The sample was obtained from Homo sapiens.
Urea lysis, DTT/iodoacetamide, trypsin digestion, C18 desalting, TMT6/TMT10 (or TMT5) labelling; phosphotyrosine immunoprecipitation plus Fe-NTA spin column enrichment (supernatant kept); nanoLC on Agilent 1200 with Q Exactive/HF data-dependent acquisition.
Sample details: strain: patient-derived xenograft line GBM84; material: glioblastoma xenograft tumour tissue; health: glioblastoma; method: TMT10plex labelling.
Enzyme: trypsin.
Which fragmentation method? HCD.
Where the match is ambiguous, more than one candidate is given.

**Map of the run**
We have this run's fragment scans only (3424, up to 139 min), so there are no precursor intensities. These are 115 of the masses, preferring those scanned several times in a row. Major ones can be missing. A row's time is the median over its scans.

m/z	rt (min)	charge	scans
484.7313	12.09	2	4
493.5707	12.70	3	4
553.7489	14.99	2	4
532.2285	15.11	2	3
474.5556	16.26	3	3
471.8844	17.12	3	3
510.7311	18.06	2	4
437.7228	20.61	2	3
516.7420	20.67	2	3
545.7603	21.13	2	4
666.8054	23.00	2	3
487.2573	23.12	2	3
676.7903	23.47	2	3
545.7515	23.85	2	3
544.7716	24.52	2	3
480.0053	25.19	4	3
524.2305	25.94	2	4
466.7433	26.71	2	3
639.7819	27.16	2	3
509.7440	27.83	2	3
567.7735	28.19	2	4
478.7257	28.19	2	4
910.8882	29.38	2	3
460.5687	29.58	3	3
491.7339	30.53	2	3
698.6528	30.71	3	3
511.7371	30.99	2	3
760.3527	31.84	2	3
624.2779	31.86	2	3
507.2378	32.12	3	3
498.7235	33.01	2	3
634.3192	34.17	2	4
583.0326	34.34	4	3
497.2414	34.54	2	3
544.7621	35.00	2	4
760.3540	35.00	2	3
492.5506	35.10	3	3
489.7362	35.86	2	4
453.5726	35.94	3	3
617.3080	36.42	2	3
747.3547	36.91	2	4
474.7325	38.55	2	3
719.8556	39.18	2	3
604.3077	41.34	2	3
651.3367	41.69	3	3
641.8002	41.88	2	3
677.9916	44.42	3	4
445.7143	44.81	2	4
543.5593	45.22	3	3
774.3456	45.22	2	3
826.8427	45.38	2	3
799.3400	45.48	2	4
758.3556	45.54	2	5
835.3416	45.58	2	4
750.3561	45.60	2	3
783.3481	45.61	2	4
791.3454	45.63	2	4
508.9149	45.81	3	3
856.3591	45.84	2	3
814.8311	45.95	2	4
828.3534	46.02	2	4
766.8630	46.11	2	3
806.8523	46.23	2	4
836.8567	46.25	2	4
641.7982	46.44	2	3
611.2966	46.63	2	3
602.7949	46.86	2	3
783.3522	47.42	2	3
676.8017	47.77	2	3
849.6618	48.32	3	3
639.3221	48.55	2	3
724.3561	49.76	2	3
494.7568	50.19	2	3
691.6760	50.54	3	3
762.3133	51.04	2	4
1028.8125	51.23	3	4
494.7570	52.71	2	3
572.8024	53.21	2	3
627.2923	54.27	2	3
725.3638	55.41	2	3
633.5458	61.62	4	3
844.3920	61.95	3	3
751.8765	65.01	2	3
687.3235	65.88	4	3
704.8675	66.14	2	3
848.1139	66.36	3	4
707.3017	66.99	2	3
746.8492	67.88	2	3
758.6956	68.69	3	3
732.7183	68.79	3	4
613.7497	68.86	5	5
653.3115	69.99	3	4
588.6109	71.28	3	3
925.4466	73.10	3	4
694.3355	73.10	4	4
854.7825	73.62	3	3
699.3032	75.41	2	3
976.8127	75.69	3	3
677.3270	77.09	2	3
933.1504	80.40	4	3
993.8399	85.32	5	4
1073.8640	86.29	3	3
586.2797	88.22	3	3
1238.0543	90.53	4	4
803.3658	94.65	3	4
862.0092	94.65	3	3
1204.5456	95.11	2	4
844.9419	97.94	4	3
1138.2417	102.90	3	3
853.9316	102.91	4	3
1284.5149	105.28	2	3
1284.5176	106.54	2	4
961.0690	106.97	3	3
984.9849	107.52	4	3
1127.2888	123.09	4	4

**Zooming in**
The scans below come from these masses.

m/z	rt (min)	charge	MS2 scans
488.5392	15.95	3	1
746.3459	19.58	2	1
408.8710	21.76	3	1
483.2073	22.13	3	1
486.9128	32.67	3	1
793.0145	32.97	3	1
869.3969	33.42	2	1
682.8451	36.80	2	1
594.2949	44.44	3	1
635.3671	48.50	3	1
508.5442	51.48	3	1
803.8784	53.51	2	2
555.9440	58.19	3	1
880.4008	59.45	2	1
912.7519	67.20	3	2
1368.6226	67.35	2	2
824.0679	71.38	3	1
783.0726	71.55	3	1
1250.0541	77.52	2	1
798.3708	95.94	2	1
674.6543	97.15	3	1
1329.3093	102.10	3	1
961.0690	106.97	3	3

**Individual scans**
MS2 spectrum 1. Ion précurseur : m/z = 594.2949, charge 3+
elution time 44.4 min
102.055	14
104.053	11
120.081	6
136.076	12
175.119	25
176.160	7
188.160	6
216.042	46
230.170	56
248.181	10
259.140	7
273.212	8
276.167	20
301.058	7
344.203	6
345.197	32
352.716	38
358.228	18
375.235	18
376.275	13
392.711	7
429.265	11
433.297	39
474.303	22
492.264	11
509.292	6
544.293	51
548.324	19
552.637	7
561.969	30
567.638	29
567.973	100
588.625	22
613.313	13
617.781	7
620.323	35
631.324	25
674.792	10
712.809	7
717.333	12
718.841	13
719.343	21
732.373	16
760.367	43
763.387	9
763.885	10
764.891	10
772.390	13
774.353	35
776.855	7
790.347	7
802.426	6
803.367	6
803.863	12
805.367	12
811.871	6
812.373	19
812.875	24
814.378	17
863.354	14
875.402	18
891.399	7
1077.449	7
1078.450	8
What each peak is: 376.275 [y(1)+ +K[+229.1629]], 433.297 [y(2)+ +G], 548.324 [y(3)+ +D], 352.716 [y(4)++ +R], 718.841 [y(9)++], 345.197 [b(1)+ +[+229.1629]-D], 492.264 [b(2)+ +F], 620.323 [b(3)+ +Q], 863.354 [b(4)+ +Y[+79.9663]], 1077.449 [b(6)+ +VD], 674.792 [b(8)++ +RD], 344.203 [y(4)-NH3++], 802.426 [y(5)-NH3+], 120.081 [imm. F], 136.076 [imm. Y], 216.042 [imm. Y(ph)], 230.170 [whole tag], 719.343 [y(9)++ isotope], 1078.450 [b(6)+ isotope]
Interpretation: [+229.1629]-DFQY[+79.9663]VDRDGK[+229.1629]
P(correct): 99%

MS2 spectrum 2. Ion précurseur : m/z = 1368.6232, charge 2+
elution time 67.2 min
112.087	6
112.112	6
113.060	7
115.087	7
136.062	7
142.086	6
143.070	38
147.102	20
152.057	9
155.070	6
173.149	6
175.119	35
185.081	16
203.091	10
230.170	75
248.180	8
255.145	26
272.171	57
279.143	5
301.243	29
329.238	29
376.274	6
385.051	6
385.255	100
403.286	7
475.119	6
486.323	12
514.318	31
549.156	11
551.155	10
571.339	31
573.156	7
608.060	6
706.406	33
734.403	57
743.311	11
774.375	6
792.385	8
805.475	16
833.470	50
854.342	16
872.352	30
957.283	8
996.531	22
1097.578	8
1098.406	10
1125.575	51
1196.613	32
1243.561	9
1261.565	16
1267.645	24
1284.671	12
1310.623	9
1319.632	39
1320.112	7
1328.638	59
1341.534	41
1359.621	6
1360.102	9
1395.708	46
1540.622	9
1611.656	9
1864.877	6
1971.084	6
What each peak is: 175.119 [y(1)+ +R], 272.171 [y(2)+ +P], 385.255 [y(3)+ +I], 743.311 [y(5)+ +Y[+79.9663]D], 872.352 [y(6)+ +E], 1341.534 [y(10)+], 1540.622 [y(12)+ +AQ], 1611.656 [y(13)+ +A], 329.238 [b(1)+ +[+229.1629]-V], 514.318 [b(3)+ +GQ], 571.339 [b(4)+ +G], 734.403 [b(5)+ +Y], 833.470 [b(6)+ +V], 996.531 [b(7)+ +Y], 1125.575 [b(8)+ +E], 1196.613 [b(9)+ +A], 1267.645 [b(10)+ +A], 1395.708 [b(11)+ +Q], 1864.877 [b(15)+], 255.145 [y(2)-NH3+], 854.342 [y(6)-H2O+], 1098.406 [y(8)-NH3+], 301.243 [a(1)+], 486.323 [a(3)+], 706.406 [a(5)+], 805.475 [a(6)+], 1097.578 [a(8)+], 1319.632 [p-H3PO4++], 1359.621 [p-H2O++], 1360.102 [p-NH3++], 112.087 [imm. R-NH3], 230.170 [whole tag]
Interpretation: [+229.1629]-VGQGYVYEAAQPEQDEY[+79.9663]DIPR
P(correct): 99%

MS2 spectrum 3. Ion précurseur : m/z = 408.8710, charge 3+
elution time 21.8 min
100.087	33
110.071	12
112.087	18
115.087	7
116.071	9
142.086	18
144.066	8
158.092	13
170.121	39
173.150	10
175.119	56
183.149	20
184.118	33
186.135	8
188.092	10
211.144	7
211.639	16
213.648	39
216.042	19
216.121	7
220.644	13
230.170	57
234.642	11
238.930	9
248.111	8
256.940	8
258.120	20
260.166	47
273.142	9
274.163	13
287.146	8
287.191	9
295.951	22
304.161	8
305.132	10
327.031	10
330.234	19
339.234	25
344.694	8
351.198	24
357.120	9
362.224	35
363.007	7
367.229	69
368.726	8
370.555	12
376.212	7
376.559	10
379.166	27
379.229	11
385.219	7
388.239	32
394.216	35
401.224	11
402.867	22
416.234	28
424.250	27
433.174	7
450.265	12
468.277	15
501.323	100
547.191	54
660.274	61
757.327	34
What each peak is: 175.119 [y(1)+ +R], 304.161 [y(2)+ +E], 547.191 [y(3)+ +Y[+79.9663]], 660.274 [y(4)+ +L], 757.327 [y(5)+ +P], 379.166 [y(5)++], 367.229 [b(1)+ +[+229.1629]-H], 184.118 [b(1)++], 468.277 [b(2)+ +T], 234.642 [b(2)++], 158.092 [y(1)-NH3+], 450.265 [b(2)-H2O+], 274.163 [b(3)-H2O++], 339.234 [a(1)+], 376.212 [p-H3PO4+++], 402.867 [p-H2O+++], 110.071 [imm. H], 112.087 [imm. R-NH3], 216.042 [imm. Y(ph)], 230.170 [whole tag]
Interpretation: [+229.1629]-HTPLY[+79.9663]ER
P(correct): 99%

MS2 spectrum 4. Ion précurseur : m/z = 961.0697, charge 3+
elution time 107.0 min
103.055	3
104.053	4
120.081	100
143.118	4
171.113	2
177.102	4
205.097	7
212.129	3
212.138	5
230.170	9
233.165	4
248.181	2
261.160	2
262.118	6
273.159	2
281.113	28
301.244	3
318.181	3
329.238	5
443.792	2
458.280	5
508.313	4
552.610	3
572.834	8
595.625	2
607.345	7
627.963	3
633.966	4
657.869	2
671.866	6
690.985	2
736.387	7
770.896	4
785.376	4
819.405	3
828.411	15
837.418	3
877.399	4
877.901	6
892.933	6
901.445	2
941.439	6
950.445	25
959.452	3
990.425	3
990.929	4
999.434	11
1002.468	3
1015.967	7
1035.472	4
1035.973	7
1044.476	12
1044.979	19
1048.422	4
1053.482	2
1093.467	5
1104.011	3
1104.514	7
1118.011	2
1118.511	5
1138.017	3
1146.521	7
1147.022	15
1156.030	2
What each peak is: 281.113 [y(2)+ +FD], 329.238 [b(1)+ +[+229.1629]-V], 458.280 [b(2)+ +E], 443.792 [b(4)++ +AK[+229.1629]], 508.313 [b(5)++ +E], 572.834 [b(6)++ +E], 785.376 [b(9)++ +S[+79.9663]EE], 1048.422 [b(13)++], 607.345 [b(7)-H3PO4++], 671.866 [b(8)-H3PO4++], 736.387 [b(9)-H3PO4++], 877.399 [b(11)-H3PO4++], 999.434 [b(13)-H3PO4++], 1093.467 [b(15)-H3PO4++], 301.244 [a(1)+], 143.118 [internal GL-CO], 171.113 [internal GL], 177.102 [internal GF-CO], 205.097 [internal GF], 233.165 [internal LF-CO], 261.160 [internal LF], 262.118 [internal GFG], 318.181 [internal FGL], 104.053 [imm. M], 120.081 [imm. F], 230.170 [whole tag], 877.901 [b(11)-H3PO4++ isotope]
Interpretation: [+229.1629]-VEAK[+229.1629]EES[+79.9663]EES[+79.9663]DEDMGFGLFD
P(correct): 99%

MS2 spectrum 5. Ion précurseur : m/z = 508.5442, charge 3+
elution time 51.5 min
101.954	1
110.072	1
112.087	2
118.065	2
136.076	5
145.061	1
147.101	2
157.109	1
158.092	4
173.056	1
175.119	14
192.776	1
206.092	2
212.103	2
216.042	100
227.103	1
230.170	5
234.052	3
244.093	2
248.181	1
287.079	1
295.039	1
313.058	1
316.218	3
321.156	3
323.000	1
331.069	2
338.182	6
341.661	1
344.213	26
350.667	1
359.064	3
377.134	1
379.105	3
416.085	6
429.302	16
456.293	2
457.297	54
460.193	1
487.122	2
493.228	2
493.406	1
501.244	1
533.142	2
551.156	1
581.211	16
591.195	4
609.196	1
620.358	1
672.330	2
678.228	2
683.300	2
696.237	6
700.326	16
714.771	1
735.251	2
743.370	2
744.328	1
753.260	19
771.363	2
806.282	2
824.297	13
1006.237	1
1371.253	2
What each peak is: 175.119 [y(1)+ +R], 338.182 [y(2)+ +Y], 581.211 [y(3)+ +Y[+79.9663]], 696.237 [y(4)+ +D], 753.260 [y(5)+ +G], 377.134 [y(5)++], 824.297 [y(6)+ +A], 344.213 [b(1)+ +[+229.1629]-N], 457.297 [b(2)+ +L], 700.326 [b(3)+ +Y[+79.9663]], 771.363 [b(4)+ +A], 157.109 [y(1)-H2O+], 158.092 [y(1)-NH3+], 321.156 [y(2)-NH3+], 678.228 [y(4)-H2O+], 735.251 [y(5)-H2O+], 806.282 [y(6)-H2O+], 683.300 [b(3)-NH3+], 316.218 [a(1)+], 429.302 [a(2)+], 672.330 [a(3)+], 743.370 [a(4)+], 145.061 [internal GD-CO], 173.056 [internal GD], 244.093 [internal AGD], 331.069 [internal DY[+79.9663]-CO], 359.064 [internal DY[+79.9663]], 416.085 [internal GDY[+79.9663]], 487.122 [internal Y[+79.9663]AGD], 112.087 [imm. R-NH3], 136.076 [imm. Y], 216.042 [imm. Y(ph)], 230.170 [whole tag]
Interpretation: [+229.1629]-NLY[+79.9663]AGDY[+79.9663]YR
P(correct): 99%

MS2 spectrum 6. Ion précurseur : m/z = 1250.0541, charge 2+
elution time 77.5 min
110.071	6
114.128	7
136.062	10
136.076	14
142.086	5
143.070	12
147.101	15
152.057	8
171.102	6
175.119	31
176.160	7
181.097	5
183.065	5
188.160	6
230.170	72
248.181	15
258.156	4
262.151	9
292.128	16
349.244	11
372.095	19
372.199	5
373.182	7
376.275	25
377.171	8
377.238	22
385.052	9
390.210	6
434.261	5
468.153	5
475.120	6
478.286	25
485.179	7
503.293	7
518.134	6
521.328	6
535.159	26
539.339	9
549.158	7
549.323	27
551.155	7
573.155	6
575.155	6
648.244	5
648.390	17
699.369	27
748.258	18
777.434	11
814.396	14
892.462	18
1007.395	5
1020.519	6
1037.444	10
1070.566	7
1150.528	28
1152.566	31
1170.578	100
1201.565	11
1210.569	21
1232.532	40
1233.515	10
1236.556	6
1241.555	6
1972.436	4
What each peak is: 376.275 [y(1)+ +K[+229.1629]], 539.339 [y(2)+ +Y], 699.369 [y(3)+ +C[+57.0215]], 814.396 [y(4)+ +D], 1236.556 [y(7)+ +YC[+57.0215]V], 377.238 [b(1)+ +[+229.1629]-F], 478.286 [b(2)+ +T], 549.323 [b(3)+ +A], 648.390 [b(4)+ +V], 777.434 [b(5)+ +E], 892.462 [b(6)+ +D], 1020.519 [b(7)+ +Q], 349.244 [a(1)+], 521.328 [a(3)+], 535.159 [internal QY[+79.9663]Y], 136.076 [imm. Y], 230.170 [whole tag]
Interpretation: [+229.1629]-FTAVEDQY[+79.9663]YC[+57.0215]VDC[+57.0215]YK[+229.1629]
P(correct): 95%

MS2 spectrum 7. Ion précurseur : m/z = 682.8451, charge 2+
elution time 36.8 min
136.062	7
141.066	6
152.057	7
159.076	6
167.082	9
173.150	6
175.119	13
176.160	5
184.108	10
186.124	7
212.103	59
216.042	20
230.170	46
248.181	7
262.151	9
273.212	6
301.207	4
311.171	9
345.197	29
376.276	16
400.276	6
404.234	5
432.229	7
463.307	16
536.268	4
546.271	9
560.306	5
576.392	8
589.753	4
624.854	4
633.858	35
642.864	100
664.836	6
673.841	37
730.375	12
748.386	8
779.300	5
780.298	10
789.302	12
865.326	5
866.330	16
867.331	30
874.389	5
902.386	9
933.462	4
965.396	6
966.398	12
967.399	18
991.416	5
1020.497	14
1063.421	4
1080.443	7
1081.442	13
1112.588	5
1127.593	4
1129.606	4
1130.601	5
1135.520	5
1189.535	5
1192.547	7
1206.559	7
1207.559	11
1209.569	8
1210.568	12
What each peak is: 376.276 [y(1)+ +K[+229.1629]], 463.307 [y(2)+ +S], 576.392 [y(3)+ +I], 933.462 [y(5)+ +NY[+79.9663]], 1020.497 [y(6)+ +S], 345.197 [b(1)+ +[+229.1629]-D], 432.229 [b(2)+ +S], 546.271 [b(3)+ +N], 789.302 [b(4)+ +Y[+79.9663]], 902.386 [b(5)+ +I], 404.234 [a(2)+], 874.389 [a(5)+], 633.858 [p-H3PO4++], 673.841 [p-H2O++], 216.042 [imm. Y(ph)], 230.170 [whole tag]
Interpretation: [+229.1629]-DSNY[+79.9663]ISK[+229.1629]
P(correct): 99%

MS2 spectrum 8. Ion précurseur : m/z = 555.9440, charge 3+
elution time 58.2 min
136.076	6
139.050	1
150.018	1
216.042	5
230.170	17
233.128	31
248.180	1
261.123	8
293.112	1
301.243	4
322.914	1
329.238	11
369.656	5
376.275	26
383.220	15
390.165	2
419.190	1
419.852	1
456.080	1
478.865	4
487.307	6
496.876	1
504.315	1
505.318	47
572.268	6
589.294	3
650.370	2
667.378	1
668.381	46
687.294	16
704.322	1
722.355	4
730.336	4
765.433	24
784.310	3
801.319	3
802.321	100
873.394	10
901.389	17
What each peak is: 376.275 [y(1)+ +K[+229.1629]], 505.318 [y(2)+ +E], 668.381 [y(3)+ +Y], 765.433 [y(4)+ +P], 383.220 [y(4)++], 329.238 [b(1)+ +[+229.1629]-V], 572.268 [b(2)+ +Y[+79.9663]], 687.294 [b(3)+ +D], 802.321 [b(4)+ +D], 901.389 [b(5)+ +V], 487.307 [y(2)-H2O+], 650.370 [y(3)-H2O+], 784.310 [b(4)-H2O+], 301.243 [a(1)+], 873.394 [a(5)+], 233.128 [internal PY-CO], 261.123 [internal PY], 293.112 [internal YE], 390.165 [internal PYE], 136.076 [imm. Y], 216.042 [imm. Y(ph)], 230.170 [whole tag]
Interpretation: [+229.1629]-VY[+79.9663]DDVPYEK[+229.1629]
P(correct): 99%

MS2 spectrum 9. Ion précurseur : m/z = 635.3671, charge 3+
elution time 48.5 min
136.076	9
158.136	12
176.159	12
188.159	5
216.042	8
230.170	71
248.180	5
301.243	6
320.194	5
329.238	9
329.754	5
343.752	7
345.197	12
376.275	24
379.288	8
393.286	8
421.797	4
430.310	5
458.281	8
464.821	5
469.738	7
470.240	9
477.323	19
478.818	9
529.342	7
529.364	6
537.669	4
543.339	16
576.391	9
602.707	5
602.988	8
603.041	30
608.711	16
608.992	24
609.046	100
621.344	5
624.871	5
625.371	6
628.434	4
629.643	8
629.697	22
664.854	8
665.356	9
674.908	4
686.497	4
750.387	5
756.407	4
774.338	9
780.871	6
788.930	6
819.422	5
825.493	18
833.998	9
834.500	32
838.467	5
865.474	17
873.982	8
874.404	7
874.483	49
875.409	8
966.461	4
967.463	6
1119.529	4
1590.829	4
What each peak is: 376.275 [y(1)+ +K[+229.1629]], 477.323 [y(2)+ +T], 576.391 [y(3)+ +V], 819.422 [y(4)+ +Y[+79.9663]], 1119.529 [y(7)+ +GNE], 329.238 [b(1)+ +[+229.1629]-V], 686.497 [b(2)+ +K[+229.1629]], 343.752 [b(2)++], 393.286 [b(3)++ +V], 421.797 [b(4)++ +G], 478.818 [b(5)++ +N], 543.339 [b(6)++ +E], 664.854 [b(7)++ +Y[+79.9663]], 301.243 [a(1)+], 602.707 [p-H3PO4+++], 629.697 [p-NH3+++], 136.076 [imm. Y], 216.042 [imm. Y(ph)], 230.170 [whole tag], 665.356 [b(7)++ isotope]
Interpretation: [+229.1629]-VK[+229.1629]VGNEY[+79.9663]VTK[+229.1629]
P(correct): 99%

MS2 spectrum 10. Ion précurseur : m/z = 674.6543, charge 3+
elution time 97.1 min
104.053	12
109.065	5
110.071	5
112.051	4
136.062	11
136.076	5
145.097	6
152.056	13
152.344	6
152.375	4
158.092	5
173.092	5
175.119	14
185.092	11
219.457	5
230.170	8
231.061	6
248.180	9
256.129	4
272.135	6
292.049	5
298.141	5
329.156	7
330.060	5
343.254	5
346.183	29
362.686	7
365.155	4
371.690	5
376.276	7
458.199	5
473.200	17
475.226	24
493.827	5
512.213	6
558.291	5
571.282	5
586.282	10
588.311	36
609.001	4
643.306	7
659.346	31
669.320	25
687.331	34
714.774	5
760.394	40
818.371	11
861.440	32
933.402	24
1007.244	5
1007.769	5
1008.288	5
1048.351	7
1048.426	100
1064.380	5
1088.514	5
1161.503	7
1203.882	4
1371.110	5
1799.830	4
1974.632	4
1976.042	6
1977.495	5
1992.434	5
What each peak is: 175.119 [y(1)+ +R], 346.183 [y(3)+ +GN], 475.226 [y(4)+ +E], 588.311 [y(5)+ +L], 659.346 [y(6)+ +A], 760.394 [y(7)+ +T], 861.440 [y(8)+ +T], 473.200 [b(1)+ +[+229.1629]-Y[+79.9663]], 586.282 [b(2)+ +L], 687.331 [b(3)+ +T], 818.371 [b(4)+ +M], 933.402 [b(5)+ +D], 1048.426 [b(6)+ +D], 1161.503 [b(7)+ +L], 158.092 [y(1)-NH3+], 272.135 [y(2)-NH3+], 329.156 [y(3)-NH3+], 458.199 [y(4)-NH3+], 571.282 [y(5)-NH3+], 669.320 [b(3)-H2O+], 558.291 [a(2)+], 145.097 [internal TA-CO], 173.092 [internal TA], 231.061 [internal DD], 104.053 [imm. M], 136.076 [imm. Y], 230.170 [whole tag]
Interpretation: [+229.1629]-Y[+79.9663]LTMDDLTTALEGNR
P(correct): 99%

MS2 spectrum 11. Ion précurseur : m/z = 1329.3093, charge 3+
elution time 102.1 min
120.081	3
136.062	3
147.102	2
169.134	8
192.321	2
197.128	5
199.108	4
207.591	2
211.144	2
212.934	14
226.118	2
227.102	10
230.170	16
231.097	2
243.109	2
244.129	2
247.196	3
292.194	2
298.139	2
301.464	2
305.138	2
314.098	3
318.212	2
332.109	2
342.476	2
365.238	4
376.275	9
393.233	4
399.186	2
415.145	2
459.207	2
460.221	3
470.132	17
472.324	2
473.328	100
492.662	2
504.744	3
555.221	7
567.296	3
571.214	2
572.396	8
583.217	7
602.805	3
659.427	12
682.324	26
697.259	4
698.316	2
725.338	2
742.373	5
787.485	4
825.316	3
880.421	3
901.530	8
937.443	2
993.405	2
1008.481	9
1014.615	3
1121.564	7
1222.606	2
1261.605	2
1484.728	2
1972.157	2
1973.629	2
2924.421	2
What each peak is: no assignments
Interpretation: no peptide assigned

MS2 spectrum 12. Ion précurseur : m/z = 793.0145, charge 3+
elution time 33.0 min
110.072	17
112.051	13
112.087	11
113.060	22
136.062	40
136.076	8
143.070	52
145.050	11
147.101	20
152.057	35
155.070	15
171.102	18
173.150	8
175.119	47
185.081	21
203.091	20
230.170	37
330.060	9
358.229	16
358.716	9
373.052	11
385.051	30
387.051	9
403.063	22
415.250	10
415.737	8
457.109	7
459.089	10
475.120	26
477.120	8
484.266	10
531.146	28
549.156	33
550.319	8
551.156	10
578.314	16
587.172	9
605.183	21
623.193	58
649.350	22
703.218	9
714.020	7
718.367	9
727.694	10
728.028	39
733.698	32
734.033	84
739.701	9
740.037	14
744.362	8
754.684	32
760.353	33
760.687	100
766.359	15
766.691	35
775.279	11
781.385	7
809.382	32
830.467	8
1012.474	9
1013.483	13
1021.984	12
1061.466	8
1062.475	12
What each peak is: 175.119 [y(1)+ +R], 358.229 [b(1)+ +[+229.1629]-Q], 415.250 [b(2)+ +G], 578.314 [b(3)+ +Y], 649.350 [b(4)+ +A], 809.382 [b(5)+ +C[+57.0215]], 358.716 [y(4)-H3PO4++], 830.467 [y(5)-H3PO4+], 415.737 [y(5)-H3PO4++], 484.266 [y(6)-H3PO4++], 550.319 [a(3)+], 781.385 [a(5)+], 760.353 [p-H3PO4+++], 110.072 [imm. H], 112.087 [imm. R-NH3], 136.076 [imm. Y], 230.170 [whole tag]
Interpretation: [+229.1629]-QGYAC[+57.0215]PY[+79.9663]YHNS[+79.9663]K[+229.1629]DR
P(correct): 70%
Alternative assignments: [+229.1629]-QGYAC[+57.0215]PYY[+79.9663]HNS[+79.9663]K[+229.1629]DR, 30%
The peaks do not settle the modification site.

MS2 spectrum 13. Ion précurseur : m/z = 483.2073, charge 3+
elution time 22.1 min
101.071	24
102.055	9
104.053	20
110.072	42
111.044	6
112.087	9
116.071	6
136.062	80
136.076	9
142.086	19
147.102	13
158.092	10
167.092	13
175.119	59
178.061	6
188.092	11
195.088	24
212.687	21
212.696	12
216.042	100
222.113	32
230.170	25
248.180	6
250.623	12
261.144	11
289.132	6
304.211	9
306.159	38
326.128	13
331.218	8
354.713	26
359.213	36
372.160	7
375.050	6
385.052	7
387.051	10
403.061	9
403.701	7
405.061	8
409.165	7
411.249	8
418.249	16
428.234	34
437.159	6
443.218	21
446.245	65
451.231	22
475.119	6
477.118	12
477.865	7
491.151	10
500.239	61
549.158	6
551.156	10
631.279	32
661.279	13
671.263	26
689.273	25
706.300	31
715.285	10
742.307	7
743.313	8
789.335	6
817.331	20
What each peak is: 175.119 [y(1)+ +R], 306.159 [y(2)+ +M], 443.218 [y(3)+ +H], 222.113 [y(3)++], 500.239 [y(4)+ +G], 250.623 [y(4)++], 631.279 [y(5)+ +M], 359.213 [b(1)+ +[+229.1629]-E], 446.245 [b(2)+ +S], 689.273 [b(3)+ +Y[+79.9663]], 817.331 [b(4)+ +Q], 158.092 [y(1)-NH3+], 289.132 [y(2)-NH3+], 742.307 [y(6)-NH3+], 428.234 [b(2)-H2O+], 671.263 [b(3)-H2O+], 331.218 [a(1)+], 418.249 [a(2)+], 661.279 [a(3)+], 789.335 [a(4)+], 167.092 [internal GH-CO], 195.088 [internal GH], 326.128 [internal MGH], 101.071 [imm. Q], 102.055 [imm. E], 104.053 [imm. M], 110.072 [imm. H], 112.087 [imm. R-NH3], 136.076 [imm. Y], 216.042 [imm. Y(ph)], 230.170 [whole tag]
Interpretation: [+229.1629]-ESY[+79.9663]QMGHMR
P(correct): 99%

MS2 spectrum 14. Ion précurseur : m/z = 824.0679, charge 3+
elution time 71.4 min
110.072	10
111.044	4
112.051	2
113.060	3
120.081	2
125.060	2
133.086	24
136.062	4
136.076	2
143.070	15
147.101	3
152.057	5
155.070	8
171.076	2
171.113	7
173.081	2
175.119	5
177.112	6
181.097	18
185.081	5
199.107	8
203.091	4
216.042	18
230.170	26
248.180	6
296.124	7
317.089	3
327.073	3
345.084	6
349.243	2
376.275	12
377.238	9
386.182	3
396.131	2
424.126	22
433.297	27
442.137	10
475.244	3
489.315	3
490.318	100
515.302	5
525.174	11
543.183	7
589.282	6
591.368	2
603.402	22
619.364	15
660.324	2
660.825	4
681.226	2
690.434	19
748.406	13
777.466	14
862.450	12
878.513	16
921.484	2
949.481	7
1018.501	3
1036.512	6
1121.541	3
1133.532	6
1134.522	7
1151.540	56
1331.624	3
What each peak is: 376.275 [y(1)+ +K[+229.1629]], 433.297 [y(2)+ +G], 603.402 [y(4)+ +LG], 690.434 [y(5)+ +S], 777.466 [y(6)+ +S], 878.513 [y(7)+ +T], 1121.541 [y(8)+ +Y[+79.9663]], 660.324 [y(10)++ +PT], 377.238 [b(1)+ +[+229.1629]-F], 490.318 [b(2)+ +L], 619.364 [b(3)+ +E], 748.406 [b(4)+ +E], 862.450 [b(5)+ +N], 949.481 [b(6)+ +S], 1036.512 [b(7)+ +S], 1151.540 [b(8)+ +D], 1018.501 [b(7)-H2O+], 1133.532 [b(8)-H2O+], 1134.522 [b(8)-NH3+], 1331.624 [b(10)-H2O+], 349.243 [a(1)+], 591.368 [a(3)+], 921.484 [a(6)+], 171.113 [internal LG], 181.097 [internal PT-H2O], 199.107 [internal PT], 317.089 [internal TY[+79.9663]-CO], 327.073 [internal TY[+79.9663]-H2O], 345.084 [internal TY[+79.9663]], 424.126 [internal PTY[+79.9663]-H2O], 442.137 [internal PTY[+79.9663]], 543.183 [internal PTY[+79.9663]T], 120.081 [imm. F], 136.076 [imm. Y], 216.042 [imm. Y(ph)], 230.170 [whole tag]
Interpretation: [+229.1629]-FLEENSSDPTY[+79.9663]TSSLGGK[+229.1629]
P(correct): 95%

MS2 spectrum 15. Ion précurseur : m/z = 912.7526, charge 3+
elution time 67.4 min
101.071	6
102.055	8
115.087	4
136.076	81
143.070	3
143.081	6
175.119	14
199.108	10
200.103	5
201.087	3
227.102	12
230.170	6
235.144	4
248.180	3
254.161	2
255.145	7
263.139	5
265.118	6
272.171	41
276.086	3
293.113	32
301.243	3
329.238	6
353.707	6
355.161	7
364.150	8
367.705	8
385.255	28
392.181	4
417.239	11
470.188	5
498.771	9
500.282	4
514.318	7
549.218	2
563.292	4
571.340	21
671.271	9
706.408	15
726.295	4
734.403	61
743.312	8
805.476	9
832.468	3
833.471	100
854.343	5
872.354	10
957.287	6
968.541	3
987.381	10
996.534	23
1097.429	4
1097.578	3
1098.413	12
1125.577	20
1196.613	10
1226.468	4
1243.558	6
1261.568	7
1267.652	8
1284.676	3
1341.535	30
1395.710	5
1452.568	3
The same neutral mass as scan 2, in a different charge state and at about the same time. Recurring here: scan 2's b(10)+, b(11)+, y(1)+, y(2)+, y(3)+, y(5)+, y(6)+ and y(10)+.
What each peak is: 175.119 [y(1)+ +R], 272.171 [y(2)+ +P], 385.255 [y(3)+ +I], 500.282 [y(4)+ +D], 743.312 [y(5)+ +Y[+79.9663]], 872.354 [y(6)+ +E], 987.381 [y(7)+ +D], 1341.535 [y(10)+ +PEQ], 671.271 [y(10)++], 329.238 [b(1)+ +[+229.1629]-V], 514.318 [b(3)+ +GQ], 571.340 [b(4)+ +G], 734.403 [b(5)+ +Y], 833.471 [b(6)+ +V], 996.534 [b(7)+ +Y], 1125.577 [b(8)+ +E], 1196.613 [b(9)+ +A], 1267.652 [b(10)+ +A], 1395.710 [b(11)+ +Q], 254.161 [y(2)-H2O+], 255.145 [y(2)-NH3+], 854.343 [y(6)-H2O+], 1097.429 [y(8)-H2O+], 1098.413 [y(8)-NH3+], 549.218 [y(8)-H2O++], 1226.468 [y(9)-H2O+], 1452.568 [y(11)-NH3+], 301.243 [a(1)+], 706.408 [a(5)+], 805.476 [a(6)+], 968.541 [a(7)+], 1097.578 [a(8)+], 115.087 [internal AA-CO], 143.081 [internal AA], 199.108 [internal PE-CO], 200.103 [internal AQ], 201.087 [internal EA], 227.102 [internal PE], 235.144 [internal YV-CO], 263.139 [internal YV], 265.118 [internal YE-CO], 293.113 [internal YE], 355.161 [internal QPE], 364.150 [internal YEA], 392.181 [internal VYE], 470.188 [internal PEQD], 101.071 [imm. Q], 102.055 [imm. E], 136.076 [imm. Y], 230.170 [whole tag]
Interpretation: [+229.1629]-VGQGYVYEAAQPEQDEY[+79.9663]DIPR
P(correct): 99%

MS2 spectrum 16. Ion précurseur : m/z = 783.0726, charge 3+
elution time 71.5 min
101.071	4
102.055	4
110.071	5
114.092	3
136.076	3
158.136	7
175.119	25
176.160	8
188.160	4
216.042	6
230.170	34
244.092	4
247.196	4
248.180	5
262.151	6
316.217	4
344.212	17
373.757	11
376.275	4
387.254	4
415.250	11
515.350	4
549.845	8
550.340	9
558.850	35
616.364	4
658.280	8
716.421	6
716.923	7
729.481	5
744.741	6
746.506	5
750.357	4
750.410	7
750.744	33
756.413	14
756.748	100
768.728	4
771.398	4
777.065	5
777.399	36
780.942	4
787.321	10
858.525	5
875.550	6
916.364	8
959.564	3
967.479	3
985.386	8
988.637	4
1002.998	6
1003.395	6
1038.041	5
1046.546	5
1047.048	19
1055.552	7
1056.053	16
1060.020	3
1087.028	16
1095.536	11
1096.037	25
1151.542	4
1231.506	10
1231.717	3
What each peak is: 175.119 [y(1)+ +R], 746.506 [y(4)+ +TLK[+229.1629]], 373.757 [y(4)++], 875.550 [y(5)+ +E], 988.637 [y(6)+ +L], 558.850 [y(7)++ +Q], 1231.717 [y(8)+ +D], 616.364 [y(8)++], 716.421 [y(10)++ +SL], 780.942 [y(11)++ +E], 344.212 [b(1)+ +[+229.1629]-N], 415.250 [b(2)+ +A], 658.280 [b(3)+ +Y[+79.9663]], 787.321 [b(4)+ +E], 916.364 [b(5)+ +E], 1003.395 [b(6)+ +S], 1231.506 [b(8)+ +LD], 515.350 [y(2)-NH3+], 729.481 [y(4)-NH3+], 858.525 [y(5)-NH3+], 549.845 [y(7)-H2O++], 550.340 [y(7)-NH3++], 985.386 [b(6)-H2O+], 316.217 [a(1)+], 387.254 [a(2)+], 750.410 [p-H3PO4+++], 777.065 [p-H2O+++], 777.399 [p-NH3+++], 244.092 [internal DQ], 101.071 [imm. Q], 102.055 [imm. E], 136.076 [imm. Y], 216.042 [imm. Y(ph)], 230.170 [whole tag], 716.923 [y(10)++ isotope]
Interpretation: [+229.1629]-NAY[+79.9663]EESLDQLETLK[+229.1629]R
P(correct): 99%

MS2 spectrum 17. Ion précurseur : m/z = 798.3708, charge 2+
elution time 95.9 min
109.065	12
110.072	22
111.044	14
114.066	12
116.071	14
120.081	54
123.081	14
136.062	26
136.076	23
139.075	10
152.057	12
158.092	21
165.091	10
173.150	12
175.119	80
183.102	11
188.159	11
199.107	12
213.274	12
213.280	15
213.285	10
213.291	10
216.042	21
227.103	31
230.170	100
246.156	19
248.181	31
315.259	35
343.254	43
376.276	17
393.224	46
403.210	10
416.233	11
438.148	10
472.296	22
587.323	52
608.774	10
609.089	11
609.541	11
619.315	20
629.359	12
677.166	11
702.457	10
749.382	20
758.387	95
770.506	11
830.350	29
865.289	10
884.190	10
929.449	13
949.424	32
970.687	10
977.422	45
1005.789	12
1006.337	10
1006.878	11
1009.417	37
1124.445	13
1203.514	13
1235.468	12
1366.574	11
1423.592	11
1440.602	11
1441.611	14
What each peak is: 175.119 [y(1)+ +R], 246.156 [y(2)+ +A], 393.224 [y(3)+ +F], 619.315 [y(5)+ +PE], 1009.417 [y(7)+ +Y[+79.9663]F], 1124.445 [y(8)+ +D], 343.254 [b(1)+ +[+229.1629]-I], 472.296 [b(2)+ +E], 587.323 [b(3)+ +D], 830.350 [b(4)+ +Y[+79.9663]], 977.422 [b(5)+ +F], 1203.514 [b(7)+ +PE], 158.092 [y(1)-NH3+], 1235.468 [y(9)-H2O+], 315.259 [a(1)+], 949.424 [a(5)+], 749.382 [p-H3PO4++], 199.107 [internal PE-CO], 227.103 [internal PE], 120.081 [imm. F], 136.076 [imm. Y], 216.042 [imm. Y(ph)], 230.170 [whole tag]
Interpretation: [+229.1629]-IEDY[+79.9663]FPEFAR
P(correct): 99%

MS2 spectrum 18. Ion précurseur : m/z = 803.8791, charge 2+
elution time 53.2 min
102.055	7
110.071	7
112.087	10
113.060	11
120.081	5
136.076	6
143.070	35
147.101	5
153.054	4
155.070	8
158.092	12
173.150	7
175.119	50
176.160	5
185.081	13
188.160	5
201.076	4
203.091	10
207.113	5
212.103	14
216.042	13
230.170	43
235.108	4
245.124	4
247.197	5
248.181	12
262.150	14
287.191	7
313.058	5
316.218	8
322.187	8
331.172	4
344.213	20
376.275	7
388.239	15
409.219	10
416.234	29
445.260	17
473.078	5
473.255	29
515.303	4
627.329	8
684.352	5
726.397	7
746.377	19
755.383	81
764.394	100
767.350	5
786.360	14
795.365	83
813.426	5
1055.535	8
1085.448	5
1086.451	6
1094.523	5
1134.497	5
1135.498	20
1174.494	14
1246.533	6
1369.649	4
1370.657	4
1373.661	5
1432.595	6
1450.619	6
What each peak is: 175.119 [y(1)+ +R], 322.187 [y(2)+ +F], 409.219 [y(3)+ +S], 1134.497 [y(9)+], 344.213 [b(1)+ +[+229.1629]-N], 473.255 [b(2)+ +E], 684.352 [b(4)+ +PN], 1085.448 [b(7)+ +SY[+79.9663]A], 158.092 [y(1)-NH3+], 316.218 [a(1)+], 445.260 [a(2)+], 795.365 [p-NH3++], 102.055 [imm. E], 112.087 [imm. R-NH3], 120.081 [imm. F], 136.076 [imm. Y], 216.042 [imm. Y(ph)], 230.170 [whole tag], 1086.451 [b(7)+ isotope]
Interpretation: [+229.1629]-NEPNSY[+79.9663]AISFR
P(correct): 95%
Alternative assignments: [+229.1629]-NEPNS[+79.9663]YAISFR, 5%
The peaks do not settle the modification site.

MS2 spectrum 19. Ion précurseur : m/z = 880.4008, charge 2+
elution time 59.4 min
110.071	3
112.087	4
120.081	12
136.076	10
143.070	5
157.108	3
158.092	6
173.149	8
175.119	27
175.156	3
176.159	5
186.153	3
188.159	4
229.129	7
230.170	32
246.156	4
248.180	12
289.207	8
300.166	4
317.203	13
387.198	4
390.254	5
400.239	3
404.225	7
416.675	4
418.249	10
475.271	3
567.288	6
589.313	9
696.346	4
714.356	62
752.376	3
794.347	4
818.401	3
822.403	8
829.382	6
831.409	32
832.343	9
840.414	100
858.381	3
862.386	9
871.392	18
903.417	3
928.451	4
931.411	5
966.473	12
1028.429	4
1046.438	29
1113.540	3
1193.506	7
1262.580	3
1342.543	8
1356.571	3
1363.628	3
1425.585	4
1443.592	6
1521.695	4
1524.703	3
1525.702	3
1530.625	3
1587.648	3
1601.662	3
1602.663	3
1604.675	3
What each peak is: 175.119 [y(1)+ +R], 246.156 [y(2)+ +A], 404.225 [y(4)+ +SA], 567.288 [y(5)+ +Y], 714.356 [y(6)+ +F], 829.382 [y(7)+ +D], 928.451 [y(8)+ +V], 1342.543 [y(11)+ +GNY[+79.9663]], 317.203 [b(1)+ +[+229.1629]-S], 418.249 [b(2)+ +T], 475.271 [b(3)+ +G], 589.313 [b(4)+ +N], 832.343 [b(5)+ +Y[+79.9663]], 931.411 [b(6)+ +V], 1046.438 [b(7)+ +D], 1193.506 [b(8)+ +F], 1356.571 [b(9)+ +Y], 1443.592 [b(10)+ +S], 157.108 [y(1)-H2O+], 158.092 [y(1)-NH3+], 229.129 [y(2)-NH3+], 300.166 [y(3)-NH3+], 387.198 [y(4)-NH3+], 696.346 [y(6)-H2O+], 400.239 [b(2)-H2O+], 1028.429 [b(7)-H2O+], 1425.585 [b(10)-H2O+], 289.207 [a(1)+], 390.254 [a(2)+], 903.417 [a(6)+], 831.409 [p-H3PO4++], 871.392 [p-H2O++], 112.087 [imm. R-NH3], 120.081 [imm. F], 136.076 [imm. Y], 230.170 [whole tag]
Interpretation: [+229.1629]-STGNY[+79.9663]VDFYSAAR
P(correct): 99%

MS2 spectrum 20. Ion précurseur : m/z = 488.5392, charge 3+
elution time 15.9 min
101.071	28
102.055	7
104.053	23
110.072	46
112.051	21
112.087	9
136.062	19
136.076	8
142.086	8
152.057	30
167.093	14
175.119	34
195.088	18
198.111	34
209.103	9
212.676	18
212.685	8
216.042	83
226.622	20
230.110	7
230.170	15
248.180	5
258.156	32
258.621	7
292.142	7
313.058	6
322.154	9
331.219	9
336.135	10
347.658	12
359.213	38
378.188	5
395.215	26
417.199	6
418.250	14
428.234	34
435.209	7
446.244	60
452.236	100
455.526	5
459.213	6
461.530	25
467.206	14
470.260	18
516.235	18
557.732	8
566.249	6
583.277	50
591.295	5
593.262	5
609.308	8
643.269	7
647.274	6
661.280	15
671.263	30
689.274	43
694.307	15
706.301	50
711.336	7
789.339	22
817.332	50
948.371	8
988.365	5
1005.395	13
Relative to scan 13, the neutral mass is about 16.00 Da heavier. Shared peaks include that scan's b(1)+, b(2)+, b(3)+, b(4)+ and y(1)+. Shifted by that mass, divided by the ion's charge: that scan's y(2)+ to 322.154, y(3)+ to 459.213, y(3)++ to 230.110, y(4)+ to 516.235, y(4)++ to 258.621.
What each peak is: 175.119 [y(1)+ +R], 322.154 [y(2)+ +M[+15.9949]], 459.213 [y(3)+ +H], 230.110 [y(3)++], 516.235 [y(4)+ +G], 258.621 [y(4)++], 647.274 [y(5)+ +M], 359.213 [b(1)+ +[+229.1629]-E], 446.244 [b(2)+ +S], 689.274 [b(3)+ +Y[+79.9663]], 817.332 [b(4)+ +Q], 948.371 [b(5)+ +M], 1005.395 [b(6)+ +G], 258.156 [y(2)-CH4SO+], 395.215 [y(3)-CH4SO+], 198.111 [y(3)-CH4SO++], 452.236 [y(4)-CH4SO+], 226.622 [y(4)-CH4SO++], 583.277 [y(5)-CH4SO+], 711.336 [y(6)-CH4SO+], 428.234 [b(2)-H2O+], 671.263 [b(3)-H2O+], 988.365 [b(6)-NH3+], 331.219 [a(1)+], 418.250 [a(2)+], 661.280 [a(3)+], 789.339 [a(4)+], 467.206 [p-CH4SO+++], 101.071 [imm. Q], 102.055 [imm. E], 104.053 [imm. M], 110.072 [imm. H], 112.087 [imm. R-NH3], 136.076 [imm. Y], 216.042 [imm. Y(ph)], 230.170 [whole tag]
Interpretation: [+229.1629]-ESY[+79.9663]QMGHM[+15.9949]R
P(correct): 99%

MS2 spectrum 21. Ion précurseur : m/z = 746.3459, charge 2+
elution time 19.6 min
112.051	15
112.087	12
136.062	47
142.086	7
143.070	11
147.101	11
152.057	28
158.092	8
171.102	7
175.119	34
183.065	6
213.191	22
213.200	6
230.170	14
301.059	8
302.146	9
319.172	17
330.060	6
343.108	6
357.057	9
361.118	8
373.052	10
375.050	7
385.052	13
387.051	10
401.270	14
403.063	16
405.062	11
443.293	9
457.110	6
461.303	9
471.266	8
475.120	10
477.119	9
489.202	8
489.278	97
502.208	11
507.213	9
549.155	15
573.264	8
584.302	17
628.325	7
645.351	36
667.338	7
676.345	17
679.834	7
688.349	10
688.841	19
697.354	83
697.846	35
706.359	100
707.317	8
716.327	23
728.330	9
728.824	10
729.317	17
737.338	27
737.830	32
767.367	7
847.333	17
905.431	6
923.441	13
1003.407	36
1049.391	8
What each peak is: 175.119 [y(1)+ +R], 319.172 [y(3)+ +GS], 489.278 [y(5)+ +GI], 847.333 [y(7)+ +Y[+79.9663]D], 1049.391 [y(9)+ +SD], 443.293 [b(2)+ +[+229.1629]-GR], 645.351 [b(4)+ +SD], 1003.407 [b(6)+ +Y[+79.9663]D], 502.208 [b(6)++], 158.092 [y(1)-NH3+], 302.146 [y(3)-NH3+], 471.266 [y(5)-H2O+], 628.325 [b(4)-NH3+], 697.354 [p-H3PO4++], 737.338 [p-H2O++], 737.830 [p-NH3++], 112.087 [imm. R-NH3], 230.170 [whole tag]
Interpretation: [+229.1629]-GRSDY[+79.9663]DGIGSR
P(correct): 98%

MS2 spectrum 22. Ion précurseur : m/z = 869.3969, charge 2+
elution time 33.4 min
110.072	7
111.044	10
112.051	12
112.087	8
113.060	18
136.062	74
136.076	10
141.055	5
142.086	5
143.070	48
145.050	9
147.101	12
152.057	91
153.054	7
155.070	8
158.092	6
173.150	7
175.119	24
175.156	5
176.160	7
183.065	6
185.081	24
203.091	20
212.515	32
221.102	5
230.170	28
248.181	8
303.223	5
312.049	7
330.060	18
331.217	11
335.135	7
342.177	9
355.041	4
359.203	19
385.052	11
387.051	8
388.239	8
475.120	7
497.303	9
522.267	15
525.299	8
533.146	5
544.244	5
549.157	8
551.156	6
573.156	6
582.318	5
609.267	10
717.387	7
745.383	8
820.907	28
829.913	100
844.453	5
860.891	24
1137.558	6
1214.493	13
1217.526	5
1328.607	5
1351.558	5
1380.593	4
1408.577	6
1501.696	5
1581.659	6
What each peak is: 175.119 [y(1)+ +R], 359.203 [y(3)+ +PS], 522.267 [y(4)+ +Y], 331.217 [b(1)+ +[+229.1629]-T], 388.239 [b(2)+ +G], 525.299 [b(3)+ +H], 582.318 [b(4)+ +G], 745.383 [b(5)+ +Y], 844.453 [b(6)+ +V], 544.244 [b(7)++ +Y[+79.9663]], 158.092 [y(1)-NH3+], 342.177 [y(3)-NH3+], 303.223 [a(1)+], 497.303 [a(3)+], 717.387 [a(5)+], 110.072 [imm. H], 112.087 [imm. R-NH3], 136.076 [imm. Y], 230.170 [whole tag]
Interpretation: [+229.1629]-TGHGYVY[+79.9663]EYPSR
P(correct): 98%

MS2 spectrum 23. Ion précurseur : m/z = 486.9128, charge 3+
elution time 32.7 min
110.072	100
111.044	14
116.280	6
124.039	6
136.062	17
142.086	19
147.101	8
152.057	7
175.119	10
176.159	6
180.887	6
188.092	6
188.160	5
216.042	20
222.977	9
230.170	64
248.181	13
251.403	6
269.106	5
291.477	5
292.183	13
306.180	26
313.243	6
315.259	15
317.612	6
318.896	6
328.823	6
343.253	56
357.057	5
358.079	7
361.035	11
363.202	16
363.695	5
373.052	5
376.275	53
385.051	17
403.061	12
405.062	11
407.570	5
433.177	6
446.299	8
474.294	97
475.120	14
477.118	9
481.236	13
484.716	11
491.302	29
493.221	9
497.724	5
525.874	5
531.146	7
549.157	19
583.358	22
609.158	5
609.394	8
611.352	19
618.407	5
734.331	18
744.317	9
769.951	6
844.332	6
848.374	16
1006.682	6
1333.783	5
What each peak is: 376.275 [y(1)+ +K[+229.1629]], 491.302 [y(2)+ +D], 734.331 [y(3)+ +Y[+79.9663]], 848.374 [y(4)+ +N], 493.221 [y(5)++ +H], 343.253 [b(1)+ +[+229.1629]-I], 474.294 [b(2)+ +M], 611.352 [b(3)+ +H], 306.180 [b(3)++], 363.202 [b(4)++ +N], 484.716 [b(5)++ +Y[+79.9663]], 315.259 [a(1)+], 446.299 [a(2)+], 583.358 [a(3)+], 481.236 [p-NH3+++], 269.106 [internal MH], 358.079 [internal NY[+79.9663]], 110.072 [imm. H], 216.042 [imm. Y(ph)], 230.170 [whole tag]
Interpretation: [+229.1629]-IMHNY[+79.9663]DK[+229.1629]
P(correct): 99%

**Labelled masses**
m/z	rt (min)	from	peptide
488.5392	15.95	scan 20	[+229.1629]-ESY[+79.9663]QMGHM[+15.9949]R
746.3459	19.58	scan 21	[+229.1629]-GRSDY[+79.9663]DGIGSR
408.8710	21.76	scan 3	[+229.1629]-HTPLY[+79.9663]ER
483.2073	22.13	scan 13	[+229.1629]-ESY[+79.9663]QMGHMR
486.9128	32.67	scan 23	[+229.1629]-IMHNY[+79.9663]DK[+229.1629]
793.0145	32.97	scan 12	[+229.1629]-QGYAC[+57.0215]PY[+79.9663]YHNS[+79.9663]K[+229.1629]DR (site uncertain)
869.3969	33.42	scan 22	[+229.1629]-TGHGYVY[+79.9663]EYPSR
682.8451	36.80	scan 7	[+229.1629]-DSNY[+79.9663]ISK[+229.1629]
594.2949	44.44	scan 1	[+229.1629]-DFQY[+79.9663]VDRDGK[+229.1629]
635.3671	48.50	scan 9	[+229.1629]-VK[+229.1629]VGNEY[+79.9663]VTK[+229.1629]
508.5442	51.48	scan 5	[+229.1629]-NLY[+79.9663]AGDY[+79.9663]YR
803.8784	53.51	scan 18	[+229.1629]-NEPNSY[+79.9663]AISFR (site uncertain)
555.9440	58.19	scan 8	[+229.1629]-VY[+79.9663]DDVPYEK[+229.1629]
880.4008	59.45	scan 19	[+229.1629]-STGNY[+79.9663]VDFYSAAR
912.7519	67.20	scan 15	[+229.1629]-VGQGYVYEAAQPEQDEY[+79.9663]DIPR
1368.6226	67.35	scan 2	[+229.1629]-VGQGYVYEAAQPEQDEY[+79.9663]DIPR
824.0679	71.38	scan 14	[+229.1629]-FLEENSSDPTY[+79.9663]TSSLGGK[+229.1629]
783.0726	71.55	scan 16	[+229.1629]-NAY[+79.9663]EESLDQLETLK[+229.1629]R
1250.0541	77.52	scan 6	[+229.1629]-FTAVEDQY[+79.9663]YC[+57.0215]VDC[+57.0215]YK[+229.1629]
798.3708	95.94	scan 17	[+229.1629]-IEDY[+79.9663]FPEFAR
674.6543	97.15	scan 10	[+229.1629]-Y[+79.9663]LTMDDLTTALEGNR
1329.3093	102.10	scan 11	unlabelled
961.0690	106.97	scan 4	[+229.1629]-VEAK[+229.1629]EES[+79.9663]EES[+79.9663]DEDMGFGLFD